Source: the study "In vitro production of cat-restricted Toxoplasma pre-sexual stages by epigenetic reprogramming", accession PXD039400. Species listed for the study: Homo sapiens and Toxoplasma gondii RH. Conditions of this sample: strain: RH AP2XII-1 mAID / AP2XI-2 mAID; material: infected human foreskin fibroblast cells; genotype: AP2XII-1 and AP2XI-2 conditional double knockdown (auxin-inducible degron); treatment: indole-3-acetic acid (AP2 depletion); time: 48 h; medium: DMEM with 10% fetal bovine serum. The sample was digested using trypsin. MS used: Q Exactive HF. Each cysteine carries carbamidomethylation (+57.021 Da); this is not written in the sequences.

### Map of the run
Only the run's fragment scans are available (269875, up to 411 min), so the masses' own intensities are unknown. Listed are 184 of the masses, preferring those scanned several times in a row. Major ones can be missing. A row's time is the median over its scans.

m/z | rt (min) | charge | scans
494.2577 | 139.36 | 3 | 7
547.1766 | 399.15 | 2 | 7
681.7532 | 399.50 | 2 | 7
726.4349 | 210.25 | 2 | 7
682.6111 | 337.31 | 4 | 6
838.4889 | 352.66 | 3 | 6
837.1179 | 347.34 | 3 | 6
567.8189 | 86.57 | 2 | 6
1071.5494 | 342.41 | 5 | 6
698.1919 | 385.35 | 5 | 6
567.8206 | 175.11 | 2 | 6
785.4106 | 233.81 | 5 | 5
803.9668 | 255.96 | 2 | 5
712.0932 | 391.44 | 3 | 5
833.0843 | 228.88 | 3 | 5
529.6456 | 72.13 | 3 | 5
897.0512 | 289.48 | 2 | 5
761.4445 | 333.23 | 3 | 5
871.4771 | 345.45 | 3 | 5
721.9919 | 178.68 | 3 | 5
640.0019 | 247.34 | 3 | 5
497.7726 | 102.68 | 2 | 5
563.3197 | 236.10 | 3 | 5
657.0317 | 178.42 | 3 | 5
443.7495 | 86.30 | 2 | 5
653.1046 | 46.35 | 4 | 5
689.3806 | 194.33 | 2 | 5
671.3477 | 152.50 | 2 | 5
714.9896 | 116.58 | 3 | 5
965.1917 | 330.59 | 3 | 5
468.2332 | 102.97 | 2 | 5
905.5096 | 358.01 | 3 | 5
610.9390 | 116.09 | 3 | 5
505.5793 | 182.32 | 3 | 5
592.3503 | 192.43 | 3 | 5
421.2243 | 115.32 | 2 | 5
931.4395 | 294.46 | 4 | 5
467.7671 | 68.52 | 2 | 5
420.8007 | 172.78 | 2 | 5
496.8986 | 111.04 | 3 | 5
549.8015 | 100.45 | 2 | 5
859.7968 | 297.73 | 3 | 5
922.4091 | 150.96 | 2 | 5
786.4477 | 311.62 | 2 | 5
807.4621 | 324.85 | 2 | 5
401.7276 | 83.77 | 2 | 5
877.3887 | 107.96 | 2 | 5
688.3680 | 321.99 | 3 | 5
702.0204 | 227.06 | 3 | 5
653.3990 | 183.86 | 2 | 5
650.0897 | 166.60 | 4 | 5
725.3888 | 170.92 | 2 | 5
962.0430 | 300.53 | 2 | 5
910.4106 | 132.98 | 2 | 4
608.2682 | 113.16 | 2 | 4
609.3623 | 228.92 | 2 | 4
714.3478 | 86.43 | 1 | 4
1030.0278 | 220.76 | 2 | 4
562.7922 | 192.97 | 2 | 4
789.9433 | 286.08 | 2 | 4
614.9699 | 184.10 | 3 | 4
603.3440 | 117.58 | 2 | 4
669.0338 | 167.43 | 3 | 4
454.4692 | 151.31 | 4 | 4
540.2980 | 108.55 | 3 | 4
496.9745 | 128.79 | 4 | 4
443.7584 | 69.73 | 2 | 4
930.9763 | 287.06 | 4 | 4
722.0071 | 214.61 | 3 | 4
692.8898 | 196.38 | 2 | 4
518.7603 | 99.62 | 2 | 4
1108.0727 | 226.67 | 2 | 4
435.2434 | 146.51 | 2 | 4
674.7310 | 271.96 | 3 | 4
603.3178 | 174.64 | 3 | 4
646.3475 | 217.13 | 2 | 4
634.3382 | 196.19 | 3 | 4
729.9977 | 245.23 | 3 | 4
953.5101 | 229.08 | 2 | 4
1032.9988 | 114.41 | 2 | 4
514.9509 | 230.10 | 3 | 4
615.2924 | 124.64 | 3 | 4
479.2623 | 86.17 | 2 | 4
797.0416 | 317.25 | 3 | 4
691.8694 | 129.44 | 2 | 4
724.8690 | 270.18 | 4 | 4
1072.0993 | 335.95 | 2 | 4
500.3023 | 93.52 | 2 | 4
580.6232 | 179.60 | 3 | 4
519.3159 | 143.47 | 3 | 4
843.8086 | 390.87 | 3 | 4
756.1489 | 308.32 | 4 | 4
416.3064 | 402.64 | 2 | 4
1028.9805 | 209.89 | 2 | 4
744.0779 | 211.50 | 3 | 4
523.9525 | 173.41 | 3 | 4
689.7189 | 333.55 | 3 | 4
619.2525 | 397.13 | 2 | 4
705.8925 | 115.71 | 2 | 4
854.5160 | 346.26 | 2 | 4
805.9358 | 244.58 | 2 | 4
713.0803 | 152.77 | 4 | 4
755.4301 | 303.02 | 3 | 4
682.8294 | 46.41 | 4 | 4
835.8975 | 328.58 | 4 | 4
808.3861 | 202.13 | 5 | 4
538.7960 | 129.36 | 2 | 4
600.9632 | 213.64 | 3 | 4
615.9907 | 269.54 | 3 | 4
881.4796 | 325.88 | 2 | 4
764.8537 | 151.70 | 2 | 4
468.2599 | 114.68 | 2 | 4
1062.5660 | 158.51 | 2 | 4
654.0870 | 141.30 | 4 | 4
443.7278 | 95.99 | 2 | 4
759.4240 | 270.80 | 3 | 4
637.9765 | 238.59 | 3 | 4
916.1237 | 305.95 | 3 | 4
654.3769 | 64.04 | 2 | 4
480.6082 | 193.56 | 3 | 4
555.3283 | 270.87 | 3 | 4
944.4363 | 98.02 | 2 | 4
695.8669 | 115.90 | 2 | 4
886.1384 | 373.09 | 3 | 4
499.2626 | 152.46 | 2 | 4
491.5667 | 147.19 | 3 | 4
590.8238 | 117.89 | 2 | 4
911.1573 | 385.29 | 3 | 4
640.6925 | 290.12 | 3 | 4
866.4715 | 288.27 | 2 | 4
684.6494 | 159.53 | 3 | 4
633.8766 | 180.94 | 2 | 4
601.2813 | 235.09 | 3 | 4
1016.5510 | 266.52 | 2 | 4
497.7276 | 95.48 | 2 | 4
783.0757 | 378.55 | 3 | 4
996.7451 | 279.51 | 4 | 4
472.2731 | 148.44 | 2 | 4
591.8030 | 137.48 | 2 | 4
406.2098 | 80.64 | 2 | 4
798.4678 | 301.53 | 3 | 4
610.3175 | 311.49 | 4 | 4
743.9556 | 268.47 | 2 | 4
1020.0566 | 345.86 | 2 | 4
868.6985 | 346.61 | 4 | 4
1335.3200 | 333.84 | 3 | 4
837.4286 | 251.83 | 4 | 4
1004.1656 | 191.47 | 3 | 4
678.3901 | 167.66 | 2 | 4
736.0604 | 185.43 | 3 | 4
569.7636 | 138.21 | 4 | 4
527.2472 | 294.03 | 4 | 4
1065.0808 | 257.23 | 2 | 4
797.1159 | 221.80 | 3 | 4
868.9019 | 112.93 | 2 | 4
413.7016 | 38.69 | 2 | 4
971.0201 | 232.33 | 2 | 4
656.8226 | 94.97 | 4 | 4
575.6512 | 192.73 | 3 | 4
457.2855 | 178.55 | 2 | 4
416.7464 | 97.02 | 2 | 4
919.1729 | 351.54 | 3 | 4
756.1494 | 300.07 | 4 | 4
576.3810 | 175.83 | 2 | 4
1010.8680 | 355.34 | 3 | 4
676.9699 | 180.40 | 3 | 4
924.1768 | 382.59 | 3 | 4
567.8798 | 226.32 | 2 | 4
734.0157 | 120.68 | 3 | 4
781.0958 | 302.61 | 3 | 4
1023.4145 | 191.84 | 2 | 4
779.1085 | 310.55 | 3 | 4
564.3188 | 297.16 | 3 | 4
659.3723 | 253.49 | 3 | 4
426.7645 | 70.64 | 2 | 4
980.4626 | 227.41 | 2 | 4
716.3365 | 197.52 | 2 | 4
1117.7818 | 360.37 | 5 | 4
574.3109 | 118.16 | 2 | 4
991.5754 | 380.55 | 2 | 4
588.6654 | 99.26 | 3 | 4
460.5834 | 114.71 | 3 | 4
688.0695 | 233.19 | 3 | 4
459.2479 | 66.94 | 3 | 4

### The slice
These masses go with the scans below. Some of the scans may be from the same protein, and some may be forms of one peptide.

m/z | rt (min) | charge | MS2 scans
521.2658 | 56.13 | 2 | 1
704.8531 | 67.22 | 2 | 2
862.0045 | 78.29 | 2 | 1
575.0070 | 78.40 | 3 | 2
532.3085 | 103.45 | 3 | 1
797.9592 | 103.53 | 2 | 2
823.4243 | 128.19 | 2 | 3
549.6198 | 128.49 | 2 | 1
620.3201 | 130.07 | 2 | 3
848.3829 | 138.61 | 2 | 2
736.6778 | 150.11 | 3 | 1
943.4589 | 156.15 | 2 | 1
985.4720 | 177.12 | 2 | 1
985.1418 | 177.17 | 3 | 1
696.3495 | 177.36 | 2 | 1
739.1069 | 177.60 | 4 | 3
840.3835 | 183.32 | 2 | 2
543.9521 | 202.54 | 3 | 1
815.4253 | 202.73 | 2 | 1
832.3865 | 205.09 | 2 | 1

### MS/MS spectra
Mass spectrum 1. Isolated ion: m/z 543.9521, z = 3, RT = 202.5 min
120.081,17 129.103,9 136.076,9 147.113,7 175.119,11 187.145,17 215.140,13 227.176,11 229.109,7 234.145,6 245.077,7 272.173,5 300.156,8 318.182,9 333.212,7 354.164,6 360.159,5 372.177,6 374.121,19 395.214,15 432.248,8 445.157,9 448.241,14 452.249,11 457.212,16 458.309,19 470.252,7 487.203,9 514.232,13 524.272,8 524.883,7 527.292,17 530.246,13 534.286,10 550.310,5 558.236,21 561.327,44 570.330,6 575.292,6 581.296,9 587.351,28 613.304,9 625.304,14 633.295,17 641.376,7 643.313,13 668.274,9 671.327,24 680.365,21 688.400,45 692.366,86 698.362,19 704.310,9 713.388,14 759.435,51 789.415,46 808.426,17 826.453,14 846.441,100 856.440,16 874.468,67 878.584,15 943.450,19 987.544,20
Likeliest peptide: LADEELLGPMLDVSK
P(correct): 99%
Alternative assignments: none found
Protein: proline--tRNA ligase (TGVEG_219850, A0A125YZ49, Toxoplasma gondii)
Annotation:
  129.10 y1-H2O
  147.11 y1
  234.15 y2
  300.16 b3
  333.21 y3
  354.16 int EEL-H2O
  360.16 int MLD
  372.18 int EEL
  374.12 int DEE
  395.21 y7 2+
  445.16 int ADEE
  448.24 y4
  457.21 int PMLD
  487.20 int DEEL
  530.25 a5
  558.24 b5
  561.33 y5
  643.31 int PMLDVS
  671.33 b6
  692.37 y6
  789.42 y7
  846.44 y8
Likely interfering peptide: TLAVNAALDATELVAR, 3+, precursor 543.31. Ions: y1 175.12, b2 215.14, y4 458.31, y5 587.35, y6 688.40, y7 759.44, y8 874.47, y9 987.54

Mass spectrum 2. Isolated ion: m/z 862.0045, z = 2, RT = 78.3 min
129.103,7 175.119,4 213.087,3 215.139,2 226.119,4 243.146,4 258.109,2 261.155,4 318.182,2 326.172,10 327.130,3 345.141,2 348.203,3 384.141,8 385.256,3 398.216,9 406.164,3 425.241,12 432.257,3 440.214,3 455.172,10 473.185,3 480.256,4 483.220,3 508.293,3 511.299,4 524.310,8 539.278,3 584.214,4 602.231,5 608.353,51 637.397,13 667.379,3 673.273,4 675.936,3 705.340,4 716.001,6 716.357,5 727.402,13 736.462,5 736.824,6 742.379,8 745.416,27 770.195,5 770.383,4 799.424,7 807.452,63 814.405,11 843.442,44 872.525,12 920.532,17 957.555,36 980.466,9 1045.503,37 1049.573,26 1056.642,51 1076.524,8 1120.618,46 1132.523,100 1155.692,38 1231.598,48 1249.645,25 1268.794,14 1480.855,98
Likeliest peptide: KNPDLVVLVHPLHNK
P(correct): 99%
Alternative assignments: none found
Protein: proline--tRNA ligase (TGVEG_219850, A0A125YZ49, Toxoplasma gondii)
Annotation:
  129.10 y1-H2O
  226.12 b2-NH3
  243.15 b2
  261.16 y2
  326.17 int PDL
  327.13 int NPD
  348.20 int HPL
  398.22 y3
  425.24 int PDLV
  440.21 int NPDL
  511.30 y4
  524.31 int PDLVV
  608.35 y5
  637.40 int PDLVVL
  667.38 b6
  745.42 y6
  957.56 y8
  1056.64 y9
  1155.69 y10
  1268.79 y11
  1480.86 y13

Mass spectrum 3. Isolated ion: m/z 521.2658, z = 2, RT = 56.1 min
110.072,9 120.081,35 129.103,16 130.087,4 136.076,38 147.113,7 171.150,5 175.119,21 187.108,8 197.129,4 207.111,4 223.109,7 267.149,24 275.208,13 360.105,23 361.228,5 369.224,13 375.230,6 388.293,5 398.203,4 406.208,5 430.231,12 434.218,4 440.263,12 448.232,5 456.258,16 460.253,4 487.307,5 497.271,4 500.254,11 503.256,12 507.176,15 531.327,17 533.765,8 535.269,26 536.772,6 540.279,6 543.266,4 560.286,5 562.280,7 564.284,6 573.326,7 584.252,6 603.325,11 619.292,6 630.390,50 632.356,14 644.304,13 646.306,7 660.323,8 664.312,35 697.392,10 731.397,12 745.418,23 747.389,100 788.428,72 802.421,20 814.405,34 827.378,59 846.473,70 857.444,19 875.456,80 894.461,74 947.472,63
Likeliest peptide: FFDDEIKK
P(correct): 99%
Alternative assignments: none found
Protein: proline--tRNA ligase (TGVEG_219850, A0A125YZ49, Toxoplasma gondii)
Annotation:
  120.08 immonium F
  129.10 y1-H2O
  130.09 y1-NH3
  147.11 y1
  267.15 a2
  275.21 y2
  360.11 int DDE
  388.29 y3
  507.18 int FDDE
  632.36 y5
  747.39 y6
  894.46 y7
Likely interfering peptide: DVYESLCR, 2+, precursor 521.24. Ions: y1 175.12, y3 448.23, y4 535.27, y5 664.31, y6 827.38

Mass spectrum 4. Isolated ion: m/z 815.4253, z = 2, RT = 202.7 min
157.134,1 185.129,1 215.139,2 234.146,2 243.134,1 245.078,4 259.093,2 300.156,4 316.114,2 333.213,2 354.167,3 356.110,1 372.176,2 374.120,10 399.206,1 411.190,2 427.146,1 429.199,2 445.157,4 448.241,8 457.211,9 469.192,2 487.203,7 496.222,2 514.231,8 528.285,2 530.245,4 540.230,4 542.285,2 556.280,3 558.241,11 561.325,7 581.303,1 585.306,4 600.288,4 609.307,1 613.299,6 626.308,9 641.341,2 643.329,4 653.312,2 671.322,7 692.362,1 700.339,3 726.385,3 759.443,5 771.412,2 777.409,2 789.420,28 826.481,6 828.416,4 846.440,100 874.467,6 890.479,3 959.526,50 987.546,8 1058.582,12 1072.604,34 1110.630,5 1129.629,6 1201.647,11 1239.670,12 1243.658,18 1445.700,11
Same neutral mass as scan 1, in a different charge state and at about the same time. Shared peaks include scan 1's b6, y2, y3, y4, y5, y6, y7 and y8.
Likeliest peptide: LADEELLGPMLDVSK
P(correct): 99%
Alternative assignments: none found
Protein: proline--tRNA ligase (TGVEG_219850, A0A125YZ49, Toxoplasma gondii)
Annotation:
  157.13 a2
  185.13 b2
  234.15 y2
  243.13 int EL
  245.08 int DE
  259.09 int EE
  300.16 b3
  316.11 int ADE
  333.21 y3
  354.17 int EEL-H2O
  356.11 int DEE-H2O
  372.18 int EEL
  374.12 int DEE
  399.21 int LGPM
  411.19 b4-H2O
  429.20 b4
  445.16 int ADEE
  448.24 y4
  457.21 int PMLD
  487.20 int DEEL
  530.25 a5
  540.23 b5-H2O
  556.28 int PMLDV
  558.24 b5
  561.33 y5
  643.33 a6
  653.31 b6-H2O
  671.32 b6
  692.36 y6
  771.41 y7-H2O
  789.42 y7
  846.44 y8
  959.53 y9
  1072.60 y10
  1201.65 y11
Likely interfering peptide: TLAVNAALDATELVAR, 2+, precursor 814.46. Ions: b2 215.14, y8 874.47, y9 987.55, y10 1058.58, y11 1129.63, y12 1243.66

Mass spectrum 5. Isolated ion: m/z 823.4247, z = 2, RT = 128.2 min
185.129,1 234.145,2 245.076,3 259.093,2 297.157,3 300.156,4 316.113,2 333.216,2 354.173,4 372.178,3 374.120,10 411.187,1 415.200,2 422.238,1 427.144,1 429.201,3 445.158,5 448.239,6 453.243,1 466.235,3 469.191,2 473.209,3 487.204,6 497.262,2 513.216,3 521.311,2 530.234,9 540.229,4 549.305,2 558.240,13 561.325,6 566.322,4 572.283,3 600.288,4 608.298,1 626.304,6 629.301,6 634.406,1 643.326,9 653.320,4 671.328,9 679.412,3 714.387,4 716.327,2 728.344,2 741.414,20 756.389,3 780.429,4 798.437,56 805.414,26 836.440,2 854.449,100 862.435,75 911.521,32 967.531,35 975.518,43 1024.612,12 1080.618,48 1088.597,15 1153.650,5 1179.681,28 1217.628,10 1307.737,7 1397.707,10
Compared with scan 4, this peptide measures about 16.00 Da heavier. Shared peaks include scan 4's b3, b4, b5, b6, y2, y3, y4 and y5. Moved by the same mass: that scan's y7 to 805.41, y8 to 862.44, y9 to 975.52, y10 to 1088.60.
Likeliest peptide: LADEELLGPM[+15.9949]LDVSK
P(correct): 99%
Alternative assignments: none found
Protein: proline--tRNA ligase (TGVEG_219850, A0A125YZ49, Toxoplasma gondii)
Annotation:
  185.13 b2
  234.15 y2
  300.16 b3
  316.11 int ADE
  333.22 y3
  372.18 int EEL
  374.12 int DEE
  411.19 b4-H2O
  415.20 int LGPM[+15.9949]
  429.20 b4
  445.16 int ADEE
  448.24 y4
  473.21 int PM[+15.9949]LD
  487.20 int DEEL
  540.23 b5-H2O
  558.24 b5
  561.33 y5
  643.33 a6
  653.32 b6-H2O
  671.33 b6
  741.41 y7-CH4SO
  798.44 y8-CH4SO
  805.41 y7
  862.44 y8
  911.52 y9-CH4SO
  975.52 y9
  1088.60 y10
  1153.65 y11-CH4SO

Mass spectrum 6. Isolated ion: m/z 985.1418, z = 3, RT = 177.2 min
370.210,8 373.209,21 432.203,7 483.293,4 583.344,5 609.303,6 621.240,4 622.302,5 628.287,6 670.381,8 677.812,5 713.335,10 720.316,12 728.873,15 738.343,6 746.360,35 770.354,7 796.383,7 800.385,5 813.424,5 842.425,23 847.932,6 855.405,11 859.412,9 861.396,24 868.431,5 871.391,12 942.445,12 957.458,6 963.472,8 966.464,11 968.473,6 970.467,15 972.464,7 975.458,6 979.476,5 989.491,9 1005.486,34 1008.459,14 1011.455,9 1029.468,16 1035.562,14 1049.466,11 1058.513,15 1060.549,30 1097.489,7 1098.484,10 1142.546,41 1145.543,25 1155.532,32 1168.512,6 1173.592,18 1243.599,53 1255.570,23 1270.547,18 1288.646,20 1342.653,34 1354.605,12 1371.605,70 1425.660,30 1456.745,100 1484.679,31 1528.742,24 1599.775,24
Likeliest peptide: EKDHVEGFSPEVAWVTHYGDSPLPEK
P(correct): 99%
Alternative assignments: none found
Protein: proline--tRNA ligase (TGVEG_219850, A0A125YZ49, Toxoplasma gondii)
Annotation:
  373.21 y3
  583.34 y5
  609.30 b5
  622.30 y11 2+
  628.29 b11 2+
  670.38 y6
  677.81 b12 2+
  713.34 b13 2+
  738.34 b6
  800.39 y14 2+
  842.43 y8
  942.45 b8
  966.46 b17-NH3 2+
  979.48 precursor-NH3 3+
  1005.49 y9
  1011.46 b9-H2O
  1029.47 b9
  1142.55 y10
  1243.60 y11
  1255.57 b11
  1342.65 y12
  1354.61 b12
  1425.66 b13
  1528.74 y13
  1599.78 y14

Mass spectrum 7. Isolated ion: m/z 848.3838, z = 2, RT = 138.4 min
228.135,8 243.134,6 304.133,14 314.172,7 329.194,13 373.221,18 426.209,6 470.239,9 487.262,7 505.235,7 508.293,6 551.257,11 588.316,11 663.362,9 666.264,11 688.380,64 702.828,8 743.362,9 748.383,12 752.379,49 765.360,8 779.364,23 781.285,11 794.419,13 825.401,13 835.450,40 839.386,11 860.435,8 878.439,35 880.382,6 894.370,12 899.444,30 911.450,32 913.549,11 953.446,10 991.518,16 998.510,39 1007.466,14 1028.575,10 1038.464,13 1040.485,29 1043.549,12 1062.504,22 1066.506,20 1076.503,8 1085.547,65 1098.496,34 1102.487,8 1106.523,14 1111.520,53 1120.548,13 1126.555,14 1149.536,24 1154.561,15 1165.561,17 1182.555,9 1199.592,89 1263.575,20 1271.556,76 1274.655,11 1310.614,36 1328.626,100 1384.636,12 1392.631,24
Likeliest peptide: M[+15.9949]GVENSYFPM[+15.9949]FVSR
P(correct): 90%
Alternative assignments: none found
Protein: proline--tRNA ligase (TGVEG_219850, A0A125YZ49, Toxoplasma gondii)
Annotation:
  304.13 b3
  508.29 y4
  688.38 y6-CH4SO
  752.38 y6
  835.45 y7-CH4SO
  839.39 precursor-H2O 2+
  880.38 b8-CH4SO
  899.44 y7
  998.51 y8-CH4SO
  1062.50 y8
  1085.55 y9-CH4SO
  1149.54 y9
  1199.59 y10-CH4SO
  1263.58 y10
  1328.63 y11-CH4SO
  1392.63 y11

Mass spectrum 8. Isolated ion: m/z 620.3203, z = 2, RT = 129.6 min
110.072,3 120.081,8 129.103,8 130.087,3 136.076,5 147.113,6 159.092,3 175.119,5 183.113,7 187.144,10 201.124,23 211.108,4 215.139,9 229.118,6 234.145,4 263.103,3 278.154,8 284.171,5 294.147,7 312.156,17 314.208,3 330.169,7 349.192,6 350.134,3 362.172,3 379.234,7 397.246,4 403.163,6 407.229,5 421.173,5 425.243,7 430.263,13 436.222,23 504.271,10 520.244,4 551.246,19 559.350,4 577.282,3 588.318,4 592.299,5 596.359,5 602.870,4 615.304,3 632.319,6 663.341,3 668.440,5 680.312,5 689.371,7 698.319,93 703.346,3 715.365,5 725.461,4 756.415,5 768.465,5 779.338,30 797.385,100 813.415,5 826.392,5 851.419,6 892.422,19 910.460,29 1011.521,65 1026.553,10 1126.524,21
Likeliest peptide: EVTLVFDSAMK
P(correct): 99%
Alternative assignments: none found
Protein: proline--tRNA ligase (TGVEG_219850, A0A125YZ49, Toxoplasma gondii)
Annotation:
  120.08 immonium F
  129.10 y1-H2O
  130.09 y1-NH3
  147.11 y1
  187.14 int TL-CO
  201.12 a2
  211.11 b2-H2O
  215.14 int TL
  229.12 b2
  263.10 int FD
  278.15 y2
  312.16 b3-H2O
  314.21 int VTL
  330.17 b3
  349.19 y3
  350.13 int FDS
  362.17 int VFD
  421.17 int FDSA
  425.24 b4-H2O
  436.22 y4
  551.25 y5
  680.31 y6-H2O
  698.32 y6
  797.39 y7
  910.46 y8
  1011.52 y9

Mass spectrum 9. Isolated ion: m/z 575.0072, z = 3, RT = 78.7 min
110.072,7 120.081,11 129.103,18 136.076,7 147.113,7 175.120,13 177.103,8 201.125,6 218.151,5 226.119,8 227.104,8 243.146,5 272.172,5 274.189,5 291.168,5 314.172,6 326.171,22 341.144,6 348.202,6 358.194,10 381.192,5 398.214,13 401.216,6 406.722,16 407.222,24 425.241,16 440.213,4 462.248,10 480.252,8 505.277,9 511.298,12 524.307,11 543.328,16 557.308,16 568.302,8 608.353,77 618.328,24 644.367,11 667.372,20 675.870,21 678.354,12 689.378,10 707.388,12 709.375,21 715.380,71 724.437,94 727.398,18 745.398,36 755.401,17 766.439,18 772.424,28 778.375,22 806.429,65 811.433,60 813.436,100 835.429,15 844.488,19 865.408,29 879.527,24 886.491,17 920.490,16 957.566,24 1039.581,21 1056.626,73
The same neutral mass as scan 2, in a different charge state and at about the same time. Recurring here: scan 2's b2, b6, y3, y4, y5, y6, y8 and y9.
Likeliest peptide: KNPDLVVLVHPLHNK
P(correct): 99%
Alternative assignments: none found
Protein: proline--tRNA ligase (TGVEG_219850, A0A125YZ49, Toxoplasma gondii)
Annotation:
  110.07 immonium H
  129.10 y1-H2O
  147.11 y1
  226.12 b2-NH3
  243.15 b2
  326.17 int PDL
  348.20 int HPL
  381.19 y3-NH3
  398.21 y3
  425.24 int PDLV
  440.21 int NPDL
  462.25 int PLHN
  511.30 y4
  524.31 int PDLVV
  568.30 b5
  608.35 y5
  667.37 b6
  745.40 y6
  766.44 b7
  844.49 y7
  879.53 b8
  957.57 y8
  1056.63 y9

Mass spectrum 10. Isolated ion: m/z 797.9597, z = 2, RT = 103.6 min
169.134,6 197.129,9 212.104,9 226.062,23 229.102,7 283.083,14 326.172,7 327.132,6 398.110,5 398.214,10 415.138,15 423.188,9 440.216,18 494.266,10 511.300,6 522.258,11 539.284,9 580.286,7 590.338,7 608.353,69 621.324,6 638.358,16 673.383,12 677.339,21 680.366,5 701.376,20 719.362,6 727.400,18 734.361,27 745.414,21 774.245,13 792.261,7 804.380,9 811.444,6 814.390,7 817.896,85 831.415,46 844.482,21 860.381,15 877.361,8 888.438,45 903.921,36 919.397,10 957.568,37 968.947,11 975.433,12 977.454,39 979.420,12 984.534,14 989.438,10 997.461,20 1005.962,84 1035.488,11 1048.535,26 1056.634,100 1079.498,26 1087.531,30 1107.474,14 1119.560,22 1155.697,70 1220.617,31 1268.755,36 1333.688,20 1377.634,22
Compared with scan 2, this peptide measures about 128.09 Da lighter. Recurring here: that scan's y3, y4, y5, y6, y8, y9 and y10. Shifted by that mass: that scan's b6 to 539.28 (b5 here).
Likeliest peptide: NPDLVVLVHPLHNK
P(correct): 99%
Alternative assignments: none found
Protein: proline--tRNA ligase (TGVEG_219850, A0A125YZ49, Toxoplasma gondii)
Annotation:
  212.10 b2
  326.17 int PDL
  327.13 b3
  398.21 y3
  423.19 b4-NH3
  440.22 b4
  511.30 y4
  522.26 b5-NH3
  539.28 b5
  608.35 y5
  621.32 b6-NH3
  638.36 b6
  745.41 y6
  844.48 y7
  957.57 y8
  1056.63 y9
  1155.70 y10

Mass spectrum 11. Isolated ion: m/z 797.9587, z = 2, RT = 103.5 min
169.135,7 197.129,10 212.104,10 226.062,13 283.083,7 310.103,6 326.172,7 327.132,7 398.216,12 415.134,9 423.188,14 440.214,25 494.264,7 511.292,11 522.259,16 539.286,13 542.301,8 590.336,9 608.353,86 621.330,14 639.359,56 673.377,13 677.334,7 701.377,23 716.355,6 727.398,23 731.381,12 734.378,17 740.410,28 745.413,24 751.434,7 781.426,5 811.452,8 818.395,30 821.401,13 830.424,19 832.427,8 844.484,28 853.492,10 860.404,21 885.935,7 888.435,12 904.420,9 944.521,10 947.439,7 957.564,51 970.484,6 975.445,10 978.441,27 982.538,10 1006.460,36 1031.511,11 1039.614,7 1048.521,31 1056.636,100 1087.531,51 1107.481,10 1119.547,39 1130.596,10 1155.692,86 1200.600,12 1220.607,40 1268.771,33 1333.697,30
The same precursor as scan 10 and at about the same time. Recurring here: that scan's b5, y3, y5, y6, y7, y8, y9 and y10.
Likeliest peptide: NPDLVVLVHPLHNK
P(correct): 99%
Alternative assignments: none found
Protein: proline--tRNA ligase (TGVEG_219850, A0A125YZ49, Toxoplasma gondii)
Annotation:
  212.10 b2
  310.10 b3-NH3
  326.17 int PDL
  327.13 b3
  398.22 y3
  423.19 b4-NH3
  440.21 b4
  511.29 a5
  522.26 b5-NH3
  539.29 b5
  608.35 y5
  621.33 b6-NH3
  745.41 y6
  751.43 b7
  844.48 y7
  957.56 y8
  1039.61 y9-NH3
  1056.64 y9
  1155.69 y10
  1268.77 y11

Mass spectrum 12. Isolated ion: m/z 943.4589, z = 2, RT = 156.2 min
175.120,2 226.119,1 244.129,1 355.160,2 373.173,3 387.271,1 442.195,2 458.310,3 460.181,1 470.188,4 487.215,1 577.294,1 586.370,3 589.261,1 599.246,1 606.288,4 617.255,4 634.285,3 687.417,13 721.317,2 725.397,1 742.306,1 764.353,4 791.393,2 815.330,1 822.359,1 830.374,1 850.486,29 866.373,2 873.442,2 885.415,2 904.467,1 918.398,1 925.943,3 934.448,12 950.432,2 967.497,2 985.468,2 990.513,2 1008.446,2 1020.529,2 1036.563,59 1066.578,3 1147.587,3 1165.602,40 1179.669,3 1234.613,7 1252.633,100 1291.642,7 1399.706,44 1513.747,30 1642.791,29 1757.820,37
Likeliest peptide: KDENFSEWYTQAIVR
P(correct): 99%
Alternative assignments: none found
Protein: proline--tRNA ligase (TGVEG_219850, A0A125YZ49, Toxoplasma gondii)
Annotation:
  175.12 y1
  226.12 b2-H2O
  244.13 b2
  355.16 b3-H2O
  373.17 b3
  387.27 y3
  458.31 y4
  470.19 b4-NH3
  487.22 b4
  586.37 y5
  606.29 a5
  617.26 b5-NH3
  634.29 b5
  687.42 y6
  721.32 b6
  850.49 y7
  934.45 precursor-H2O 2+
  1036.56 y8
  1147.59 y9-H2O
  1165.60 y9
  1252.63 y10
  1399.71 y11
  1513.75 y12
  1642.79 y13
  1757.82 y14

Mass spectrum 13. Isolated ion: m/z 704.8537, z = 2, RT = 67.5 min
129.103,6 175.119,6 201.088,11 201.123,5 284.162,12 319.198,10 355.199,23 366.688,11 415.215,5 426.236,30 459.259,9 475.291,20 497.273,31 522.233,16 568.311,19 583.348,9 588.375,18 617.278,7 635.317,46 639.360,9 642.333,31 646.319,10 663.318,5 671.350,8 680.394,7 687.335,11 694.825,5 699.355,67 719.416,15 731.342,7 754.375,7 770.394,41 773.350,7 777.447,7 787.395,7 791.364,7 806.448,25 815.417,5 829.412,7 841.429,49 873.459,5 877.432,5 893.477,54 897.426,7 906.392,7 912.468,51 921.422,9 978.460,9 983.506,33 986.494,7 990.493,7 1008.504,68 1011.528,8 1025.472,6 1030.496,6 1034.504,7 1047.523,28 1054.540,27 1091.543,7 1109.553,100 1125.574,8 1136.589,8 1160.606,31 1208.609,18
Likeliest peptide: EAVTDSSMLGVTAK
P(correct): 99%
Alternative assignments: none found
Protein: proline--tRNA ligase (TGVEG_219850, A0A125YZ49, Toxoplasma gondii)
Annotation:
  129.10 y1-H2O
  201.09 b2
  201.12 y2-NH3
  319.20 y3
  475.29 y5
  588.38 y6
  719.42 y7
  806.45 y8
  893.48 y9
  990.49 y10-H2O
  1008.50 y10
  1091.54 y11-H2O
  1109.55 y11
  1208.61 y12

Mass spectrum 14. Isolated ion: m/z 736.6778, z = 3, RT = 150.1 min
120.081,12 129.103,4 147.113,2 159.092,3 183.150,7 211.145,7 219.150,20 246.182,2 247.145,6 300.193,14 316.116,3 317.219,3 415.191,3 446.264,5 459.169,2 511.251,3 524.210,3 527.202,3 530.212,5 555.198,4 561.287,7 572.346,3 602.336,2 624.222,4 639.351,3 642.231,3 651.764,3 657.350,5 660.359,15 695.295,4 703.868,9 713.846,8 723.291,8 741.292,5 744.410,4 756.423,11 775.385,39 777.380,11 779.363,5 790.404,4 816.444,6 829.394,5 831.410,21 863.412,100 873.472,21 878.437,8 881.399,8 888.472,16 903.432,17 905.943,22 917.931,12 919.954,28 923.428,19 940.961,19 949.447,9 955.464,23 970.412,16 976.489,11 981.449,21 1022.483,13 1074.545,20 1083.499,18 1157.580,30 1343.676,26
Likeliest peptide: FVEACGHSVM[+15.9949]WLDVDEAVK
P(correct): 99%
Alternative assignments: none found
Protein: proline--tRNA ligase (TGVEG_219850, A0A125YZ49, Toxoplasma gondii)
Annotation:
  120.08 immonium F
  129.10 y1-H2O
  147.11 y1
  159.09 immonium W
  219.15 a2
  246.18 y2
  247.15 b2
  300.19 y3-NH3
  316.12 int DEA
  317.22 y3
  446.26 y4
  561.29 y5
  660.36 y6
  775.39 y7
  881.40 y15 2+
  888.47 y8
  949.45 y17-CH4SO 2+
  981.45 y17 2+
  1074.55 y9
  1157.58 y10-CH4SO

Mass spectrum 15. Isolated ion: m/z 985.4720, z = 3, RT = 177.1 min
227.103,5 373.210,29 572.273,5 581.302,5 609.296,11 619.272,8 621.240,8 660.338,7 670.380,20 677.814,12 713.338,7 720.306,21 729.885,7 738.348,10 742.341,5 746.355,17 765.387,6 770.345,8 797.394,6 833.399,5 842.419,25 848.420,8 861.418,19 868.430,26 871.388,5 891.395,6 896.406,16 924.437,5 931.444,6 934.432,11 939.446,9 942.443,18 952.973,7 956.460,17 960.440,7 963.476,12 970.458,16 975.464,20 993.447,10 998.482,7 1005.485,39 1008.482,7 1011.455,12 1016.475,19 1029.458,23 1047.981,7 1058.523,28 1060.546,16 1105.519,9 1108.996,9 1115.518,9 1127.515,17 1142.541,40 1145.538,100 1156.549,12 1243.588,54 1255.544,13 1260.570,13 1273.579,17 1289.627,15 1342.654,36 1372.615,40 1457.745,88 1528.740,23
Likeliest peptide: EKDHVEGFSPEVAWVTHYGDSPLPEK with an M+1 precursor
P(correct): 99%
Alternative assignments: none found
Protein: proline--tRNA ligase (TGVEG_219850, A0A125YZ49, Toxoplasma gondii)
Annotation:
  373.21 y3
  581.30 a5
  609.30 b5
  619.27 b11-H2O 2+
  670.38 y6
  677.81 b12 2+
  713.34 b13 2+
  738.35 b6
  842.42 y8
  1005.49 y9
  1011.46 b9-H2O
  1029.46 b9
  1047.98 b18-NH3 2+
  1142.54 y10
  1243.59 y11
  1255.54 b11
  1342.65 y12
  1528.74 y13

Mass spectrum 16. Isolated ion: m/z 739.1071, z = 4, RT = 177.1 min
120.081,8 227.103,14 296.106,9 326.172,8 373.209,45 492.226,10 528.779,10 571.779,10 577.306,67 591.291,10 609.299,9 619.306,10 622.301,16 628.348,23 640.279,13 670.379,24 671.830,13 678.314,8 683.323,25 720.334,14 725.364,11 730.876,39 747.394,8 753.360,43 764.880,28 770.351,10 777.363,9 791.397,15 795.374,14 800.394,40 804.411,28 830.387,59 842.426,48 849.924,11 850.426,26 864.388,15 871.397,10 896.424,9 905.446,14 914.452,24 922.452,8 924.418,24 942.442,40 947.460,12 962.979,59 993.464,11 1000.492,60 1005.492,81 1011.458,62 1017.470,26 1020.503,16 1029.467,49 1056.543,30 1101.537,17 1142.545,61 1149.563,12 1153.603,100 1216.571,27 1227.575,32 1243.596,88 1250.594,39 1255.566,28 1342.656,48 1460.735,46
The same neutral mass as scan 6, at another charge and at about the same time. The peaks in common include scan 6's y6, y8, y9, y10, y11, y11 2+, y12 and y14 2+.
Likeliest peptide: EKDHVEGFSPEVAWVTHYGDSPLPEK
P(correct): 99%
Alternative assignments: none found
Protein: proline--tRNA ligase (TGVEG_219850, A0A125YZ49, Toxoplasma gondii)
Annotation:
  120.08 immonium F
  227.10 int PE
  326.17 int PEV
  373.21 y3
  492.23 b4-H2O
  571.78 y10 2+
  591.29 b5-H2O
  609.30 b5
  622.30 y11 2+
  670.38 y6
  671.83 y12 2+
  720.33 b6-H2O
  764.88 y13 2+
  777.36 b7-H2O
  791.40 y14-H2O 2+
  795.37 b7
  800.39 y14 2+
  842.43 y8
  849.92 y15 2+
  905.45 y16-H2O 2+
  914.45 y16 2+
  924.42 b8-H2O
  942.44 b8
  962.98 y17 2+
  1005.49 y9
  1011.46 b9-H2O
  1029.47 b9
  1142.55 y10
  1227.58 a11
  1243.60 y11
  1255.57 b11
  1342.66 y12

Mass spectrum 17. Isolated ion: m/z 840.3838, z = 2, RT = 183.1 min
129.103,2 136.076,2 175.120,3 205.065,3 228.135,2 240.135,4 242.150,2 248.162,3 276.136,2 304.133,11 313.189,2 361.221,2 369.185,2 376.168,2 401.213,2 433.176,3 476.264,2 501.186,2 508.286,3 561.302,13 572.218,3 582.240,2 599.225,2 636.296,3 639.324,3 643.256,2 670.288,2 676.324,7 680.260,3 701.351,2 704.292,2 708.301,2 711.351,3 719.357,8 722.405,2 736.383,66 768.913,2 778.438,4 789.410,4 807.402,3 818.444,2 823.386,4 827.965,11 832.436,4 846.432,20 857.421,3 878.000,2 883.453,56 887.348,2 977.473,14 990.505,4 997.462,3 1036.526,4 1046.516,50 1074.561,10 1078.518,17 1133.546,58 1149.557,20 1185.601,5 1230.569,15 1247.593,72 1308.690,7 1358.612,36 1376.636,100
Against scan 7, the neutral mass is about 16.00 Da lighter. Shared peaks include that scan's b3 and y4. Moved by the same mass: scan 7's y6 to 736.38, y7 to 883.45, y8 to 1046.52, y9 to 1133.55, y10 to 1247.59.
Likeliest peptide: M[+15.9949]GVENSYFPMFVSR
P(correct): 99%
Alternative assignments: none found
Protein: proline--tRNA ligase (TGVEG_219850, A0A125YZ49, Toxoplasma gondii)
Annotation:
  136.08 immonium Y
  175.12 y1
  205.07 b2
  240.14 b3-CH4SO
  276.14 a3
  304.13 b3
  361.22 y3
  376.17 int FPM
  433.18 b4
  508.29 y4
  639.32 y5
  719.36 y6-NH3
  736.38 y6
  883.45 y7
  1046.52 y8
  1133.55 y9
  1230.57 y10-NH3
  1247.59 y10
  1358.61 y11-H2O
  1376.64 y11

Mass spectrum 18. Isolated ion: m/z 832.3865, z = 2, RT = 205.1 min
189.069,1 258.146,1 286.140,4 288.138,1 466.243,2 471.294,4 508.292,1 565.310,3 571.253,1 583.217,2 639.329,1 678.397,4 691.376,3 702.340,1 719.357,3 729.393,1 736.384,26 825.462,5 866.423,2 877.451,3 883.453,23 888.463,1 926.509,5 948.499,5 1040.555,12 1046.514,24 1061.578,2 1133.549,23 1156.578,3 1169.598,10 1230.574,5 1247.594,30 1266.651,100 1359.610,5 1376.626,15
Against scan 17, the neutral mass is about 15.99 Da lighter. Recurring here: scan 17's y4, y5, y6, y7, y8, y9, y10 and y11. Moved by the same mass: that scan's b2 to 189.07, b3 to 288.14.
Likeliest peptide: MGVENSYFPMFVSR
P(correct): 99%
Alternative assignments: none found
Protein: proline--tRNA ligase (TGVEG_219850, A0A125YZ49, Toxoplasma gondii)
Annotation:
  189.07 b2
  286.14 int GVE
  288.14 b3
  508.29 y4
  639.33 y5
  719.36 y6-NH3
  736.38 y6
  866.42 y7-NH3
  883.45 y7
  1046.51 y8
  1133.55 y9
  1230.57 y10-NH3
  1247.59 y10
  1359.61 y11-NH3
  1376.63 y11
Likely interfering peptide: IVEPYIAWGYPNLK, 2+, precursor 831.95. Ions: y4 471.29, y6 691.38, y8 948.50, y9 1061.58

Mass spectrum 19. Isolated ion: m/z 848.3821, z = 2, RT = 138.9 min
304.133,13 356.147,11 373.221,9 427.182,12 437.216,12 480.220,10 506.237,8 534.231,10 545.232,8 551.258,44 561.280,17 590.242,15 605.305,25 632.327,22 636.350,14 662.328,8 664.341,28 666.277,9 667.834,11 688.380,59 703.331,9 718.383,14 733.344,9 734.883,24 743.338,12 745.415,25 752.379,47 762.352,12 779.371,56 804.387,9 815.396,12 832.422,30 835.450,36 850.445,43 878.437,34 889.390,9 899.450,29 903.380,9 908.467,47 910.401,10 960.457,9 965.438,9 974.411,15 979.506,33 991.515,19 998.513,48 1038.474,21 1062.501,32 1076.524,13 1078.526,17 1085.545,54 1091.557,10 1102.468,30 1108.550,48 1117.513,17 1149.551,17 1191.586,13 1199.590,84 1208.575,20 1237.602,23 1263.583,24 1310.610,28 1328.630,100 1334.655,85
Same precursor as scan 7. The peaks in common include that scan's b3, y6, y7, y8, y9 and y10.
Likeliest peptide: M[+15.9949]GVENSYFPM[+15.9949]FVSR
P(correct): 90%
Alternative assignments: none found
Protein: proline--tRNA ligase (TGVEG_219850, A0A125YZ49, Toxoplasma gondii)
Annotation:
  304.13 b3
  688.38 y6-CH4SO
  752.38 y6
  835.45 y7-CH4SO
  899.45 y7
  998.51 y8-CH4SO
  1062.50 y8
  1085.55 y9-CH4SO
  1149.55 y9
  1199.59 y10-CH4SO
  1263.58 y10
  1328.63 y11-CH4SO

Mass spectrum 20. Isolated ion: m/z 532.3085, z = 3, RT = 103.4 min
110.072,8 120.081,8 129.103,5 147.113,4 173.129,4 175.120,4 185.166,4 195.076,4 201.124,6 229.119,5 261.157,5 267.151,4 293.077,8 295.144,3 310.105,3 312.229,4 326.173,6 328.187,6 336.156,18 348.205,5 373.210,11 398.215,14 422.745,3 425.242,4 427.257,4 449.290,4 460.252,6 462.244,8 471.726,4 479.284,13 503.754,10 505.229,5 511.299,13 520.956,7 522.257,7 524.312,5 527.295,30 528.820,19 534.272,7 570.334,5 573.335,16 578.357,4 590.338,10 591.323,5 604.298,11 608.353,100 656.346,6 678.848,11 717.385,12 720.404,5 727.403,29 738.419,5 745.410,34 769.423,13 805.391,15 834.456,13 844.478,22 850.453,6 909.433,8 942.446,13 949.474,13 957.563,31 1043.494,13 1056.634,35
Same neutral mass as scan 11, in a different charge state and at about the same time. Shared peaks include scan 11's y3, y5, y6, y7, y8 and y9.
Likeliest peptide: NPDLVVLVHPLHNK
P(correct): 99%
Alternative assignments: none found
Protein: proline--tRNA ligase (TGVEG_219850, A0A125YZ49, Toxoplasma gondii)
Annotation:
  110.07 immonium H
  129.10 y1-H2O
  147.11 y1
  195.08 b2-NH3
  261.16 y2
  310.11 b3-NH3
  312.23 int LVV
  326.17 int PDL
  328.19 int DLV
  348.21 int HPL
  373.21 y6 2+
  398.22 y3
  422.75 y7 2+
  425.24 int PDLV
  427.26 int DLVV
  449.29 int VLVH
  462.24 int PLHN
  479.28 y8 2+
  511.30 y4
  522.26 b5-NH3
  524.31 int PDLVV
  528.82 y9 2+
  578.36 y10 2+
  591.32 y5-NH3
  608.35 y5
  745.41 y6
  844.48 y7
  957.56 y8
  1056.63 y9
Likely interfering peptide: LDNFLGEVR, 2+, precursor 531.78. Ions: y1 175.12, b2 229.12, y4 460.25, y5 573.34, y6 720.40, y8 949.47

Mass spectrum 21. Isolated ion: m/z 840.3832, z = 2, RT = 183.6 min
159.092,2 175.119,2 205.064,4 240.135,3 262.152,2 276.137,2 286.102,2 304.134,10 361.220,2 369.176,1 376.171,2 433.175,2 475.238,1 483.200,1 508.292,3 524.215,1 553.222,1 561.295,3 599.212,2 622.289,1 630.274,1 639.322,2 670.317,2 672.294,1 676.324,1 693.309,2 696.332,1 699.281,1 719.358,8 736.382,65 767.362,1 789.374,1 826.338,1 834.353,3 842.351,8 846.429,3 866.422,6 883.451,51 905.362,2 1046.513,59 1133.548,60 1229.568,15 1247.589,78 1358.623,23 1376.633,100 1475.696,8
The same precursor as scan 17. Shared peaks include scan 17's y3, y4, y6, y7, y8, y9, y10 and y11.
Likeliest peptide: M[+15.9949]GVENSYFPMFVSR
P(correct): 99%
Alternative assignments: none found
Protein: proline--tRNA ligase (TGVEG_219850, A0A125YZ49, Toxoplasma gondii)
Annotation:
  175.12 y1
  205.06 b2
  240.14 b3-CH4SO
  262.15 y2
  276.14 a3
  304.13 b3
  361.22 y3
  369.18 b4-CH4SO
  376.17 int FPM
  433.18 b4
  475.24 int PMFV
  508.29 y4
  719.36 y6-NH3
  736.38 y6
  866.42 y7-NH3
  883.45 y7
  1046.51 y8
  1133.55 y9
  1229.57 y10-H2O
  1247.59 y10
  1358.62 y11-H2O
  1376.63 y11
  1475.70 y12

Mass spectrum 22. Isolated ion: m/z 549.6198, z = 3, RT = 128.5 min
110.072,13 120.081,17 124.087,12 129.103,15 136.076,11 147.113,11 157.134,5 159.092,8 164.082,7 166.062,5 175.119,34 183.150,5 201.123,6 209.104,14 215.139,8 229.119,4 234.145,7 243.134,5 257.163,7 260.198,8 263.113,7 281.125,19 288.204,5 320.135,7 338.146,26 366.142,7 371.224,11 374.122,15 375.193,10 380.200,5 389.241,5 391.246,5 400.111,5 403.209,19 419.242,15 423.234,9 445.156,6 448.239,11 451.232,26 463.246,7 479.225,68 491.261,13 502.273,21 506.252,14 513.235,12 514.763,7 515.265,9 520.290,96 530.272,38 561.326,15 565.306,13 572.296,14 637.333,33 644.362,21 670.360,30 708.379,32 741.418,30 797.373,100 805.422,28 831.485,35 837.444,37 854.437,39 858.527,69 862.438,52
Likeliest peptide: LADEELLGPM[+15.9949]LDVSK with an M+1 precursor
P(correct): 75%
Alternative assignments: none found
Protein: proline--tRNA ligase (TGVEG_219850, A0A125YZ49, Toxoplasma gondii), if the peptide is right
Annotation:
  129.10 y1-H2O
  147.11 y1
  157.13 a2
  234.15 y2
  403.21 y7 2+
  448.24 y4
  561.33 y5
  644.36 y6-CH4SO
  741.42 y7-CH4SO
  805.42 y7
  862.44 y8

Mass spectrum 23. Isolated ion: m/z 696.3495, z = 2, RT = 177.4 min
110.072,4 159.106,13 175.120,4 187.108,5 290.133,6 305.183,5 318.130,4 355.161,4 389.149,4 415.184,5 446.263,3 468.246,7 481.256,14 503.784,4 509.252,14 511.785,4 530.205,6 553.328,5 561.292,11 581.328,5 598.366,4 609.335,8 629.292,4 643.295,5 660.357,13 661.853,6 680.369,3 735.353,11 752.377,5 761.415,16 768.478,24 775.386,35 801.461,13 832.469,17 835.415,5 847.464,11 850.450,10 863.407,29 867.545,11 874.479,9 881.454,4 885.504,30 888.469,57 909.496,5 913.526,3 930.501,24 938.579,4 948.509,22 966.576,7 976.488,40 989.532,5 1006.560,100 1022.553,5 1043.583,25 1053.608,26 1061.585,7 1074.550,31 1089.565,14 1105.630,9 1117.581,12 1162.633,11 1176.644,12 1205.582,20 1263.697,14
Against scan 14, the neutral mass is about 816.33 Da lighter. Shared peaks include that scan's y4, y5, y6, y7, y8 and y9.
Likeliest peptide: SVMWLDVDEAVK
P(correct): 99%
Alternative assignments: none found
Protein: proline--tRNA ligase (TGVEG_219850, A0A125YZ49, Toxoplasma gondii)
Annotation:
  187.11 b2
  415.18 int VDEA
  446.26 y4
  561.29 y5
  660.36 y6
  775.39 y7
  888.47 y8
  1074.55 y9
  1205.58 y10

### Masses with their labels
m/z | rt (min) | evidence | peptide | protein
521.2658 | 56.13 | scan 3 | FFDDEIKK | proline--tRNA ligase (A0A125YZ49)
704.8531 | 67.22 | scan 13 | EAVTDSSMLGVTAK | proline--tRNA ligase (A0A125YZ49)
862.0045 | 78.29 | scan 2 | KNPDLVVLVHPLHNK | proline--tRNA ligase (A0A125YZ49)
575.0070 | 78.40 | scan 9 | KNPDLVVLVHPLHNK | proline--tRNA ligase (A0A125YZ49)
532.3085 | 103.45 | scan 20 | NPDLVVLVHPLHNK | proline--tRNA ligase (A0A125YZ49)
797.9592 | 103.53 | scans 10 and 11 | NPDLVVLVHPLHNK | proline--tRNA ligase (A0A125YZ49)
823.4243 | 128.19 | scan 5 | LADEELLGPM[+15.9949]LDVSK | proline--tRNA ligase (A0A125YZ49)
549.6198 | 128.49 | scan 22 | LADEELLGPM[+15.9949]LDVSK with an M+1 precursor (uncertain) | proline--tRNA ligase (A0A125YZ49), if the peptide is right
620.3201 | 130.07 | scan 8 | EVTLVFDSAMK | proline--tRNA ligase (A0A125YZ49)
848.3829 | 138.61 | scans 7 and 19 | M[+15.9949]GVENSYFPM[+15.9949]FVSR | proline--tRNA ligase (A0A125YZ49)
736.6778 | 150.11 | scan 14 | FVEACGHSVM[+15.9949]WLDVDEAVK | proline--tRNA ligase (A0A125YZ49)
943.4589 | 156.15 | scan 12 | KDENFSEWYTQAIVR | proline--tRNA ligase (A0A125YZ49)
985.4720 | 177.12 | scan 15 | EKDHVEGFSPEVAWVTHYGDSPLPEK with an M+1 precursor | proline--tRNA ligase (A0A125YZ49)
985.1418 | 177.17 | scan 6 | EKDHVEGFSPEVAWVTHYGDSPLPEK | proline--tRNA ligase (A0A125YZ49)
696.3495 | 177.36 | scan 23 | SVMWLDVDEAVK | proline--tRNA ligase (A0A125YZ49)
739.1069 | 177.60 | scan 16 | EKDHVEGFSPEVAWVTHYGDSPLPEK | proline--tRNA ligase (A0A125YZ49)
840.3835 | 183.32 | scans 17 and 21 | M[+15.9949]GVENSYFPMFVSR | proline--tRNA ligase (A0A125YZ49)
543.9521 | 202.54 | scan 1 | LADEELLGPMLDVSK | proline--tRNA ligase (A0A125YZ49)
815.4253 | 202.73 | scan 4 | LADEELLGPMLDVSK | proline--tRNA ligase (A0A125YZ49)
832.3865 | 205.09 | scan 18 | MGVENSYFPMFVSR | proline--tRNA ligase (A0A125YZ49)

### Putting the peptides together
- Scans 1, 2, 3, 4, 5, 6, 7, 8, 9, 10, 11, 12, 13, 14, 15, 16, 17, 18, 19, 20, 21 and 23: 11 peptides of proline--tRNA ligase (TGVEG_219850, A0A125YZ49, Toxoplasma gondii). These scans cover residues 215-229, 244-269, 282-300, 324-352, 381-402 and 408-433 of its 830 residues. Scan 22 may belong here too.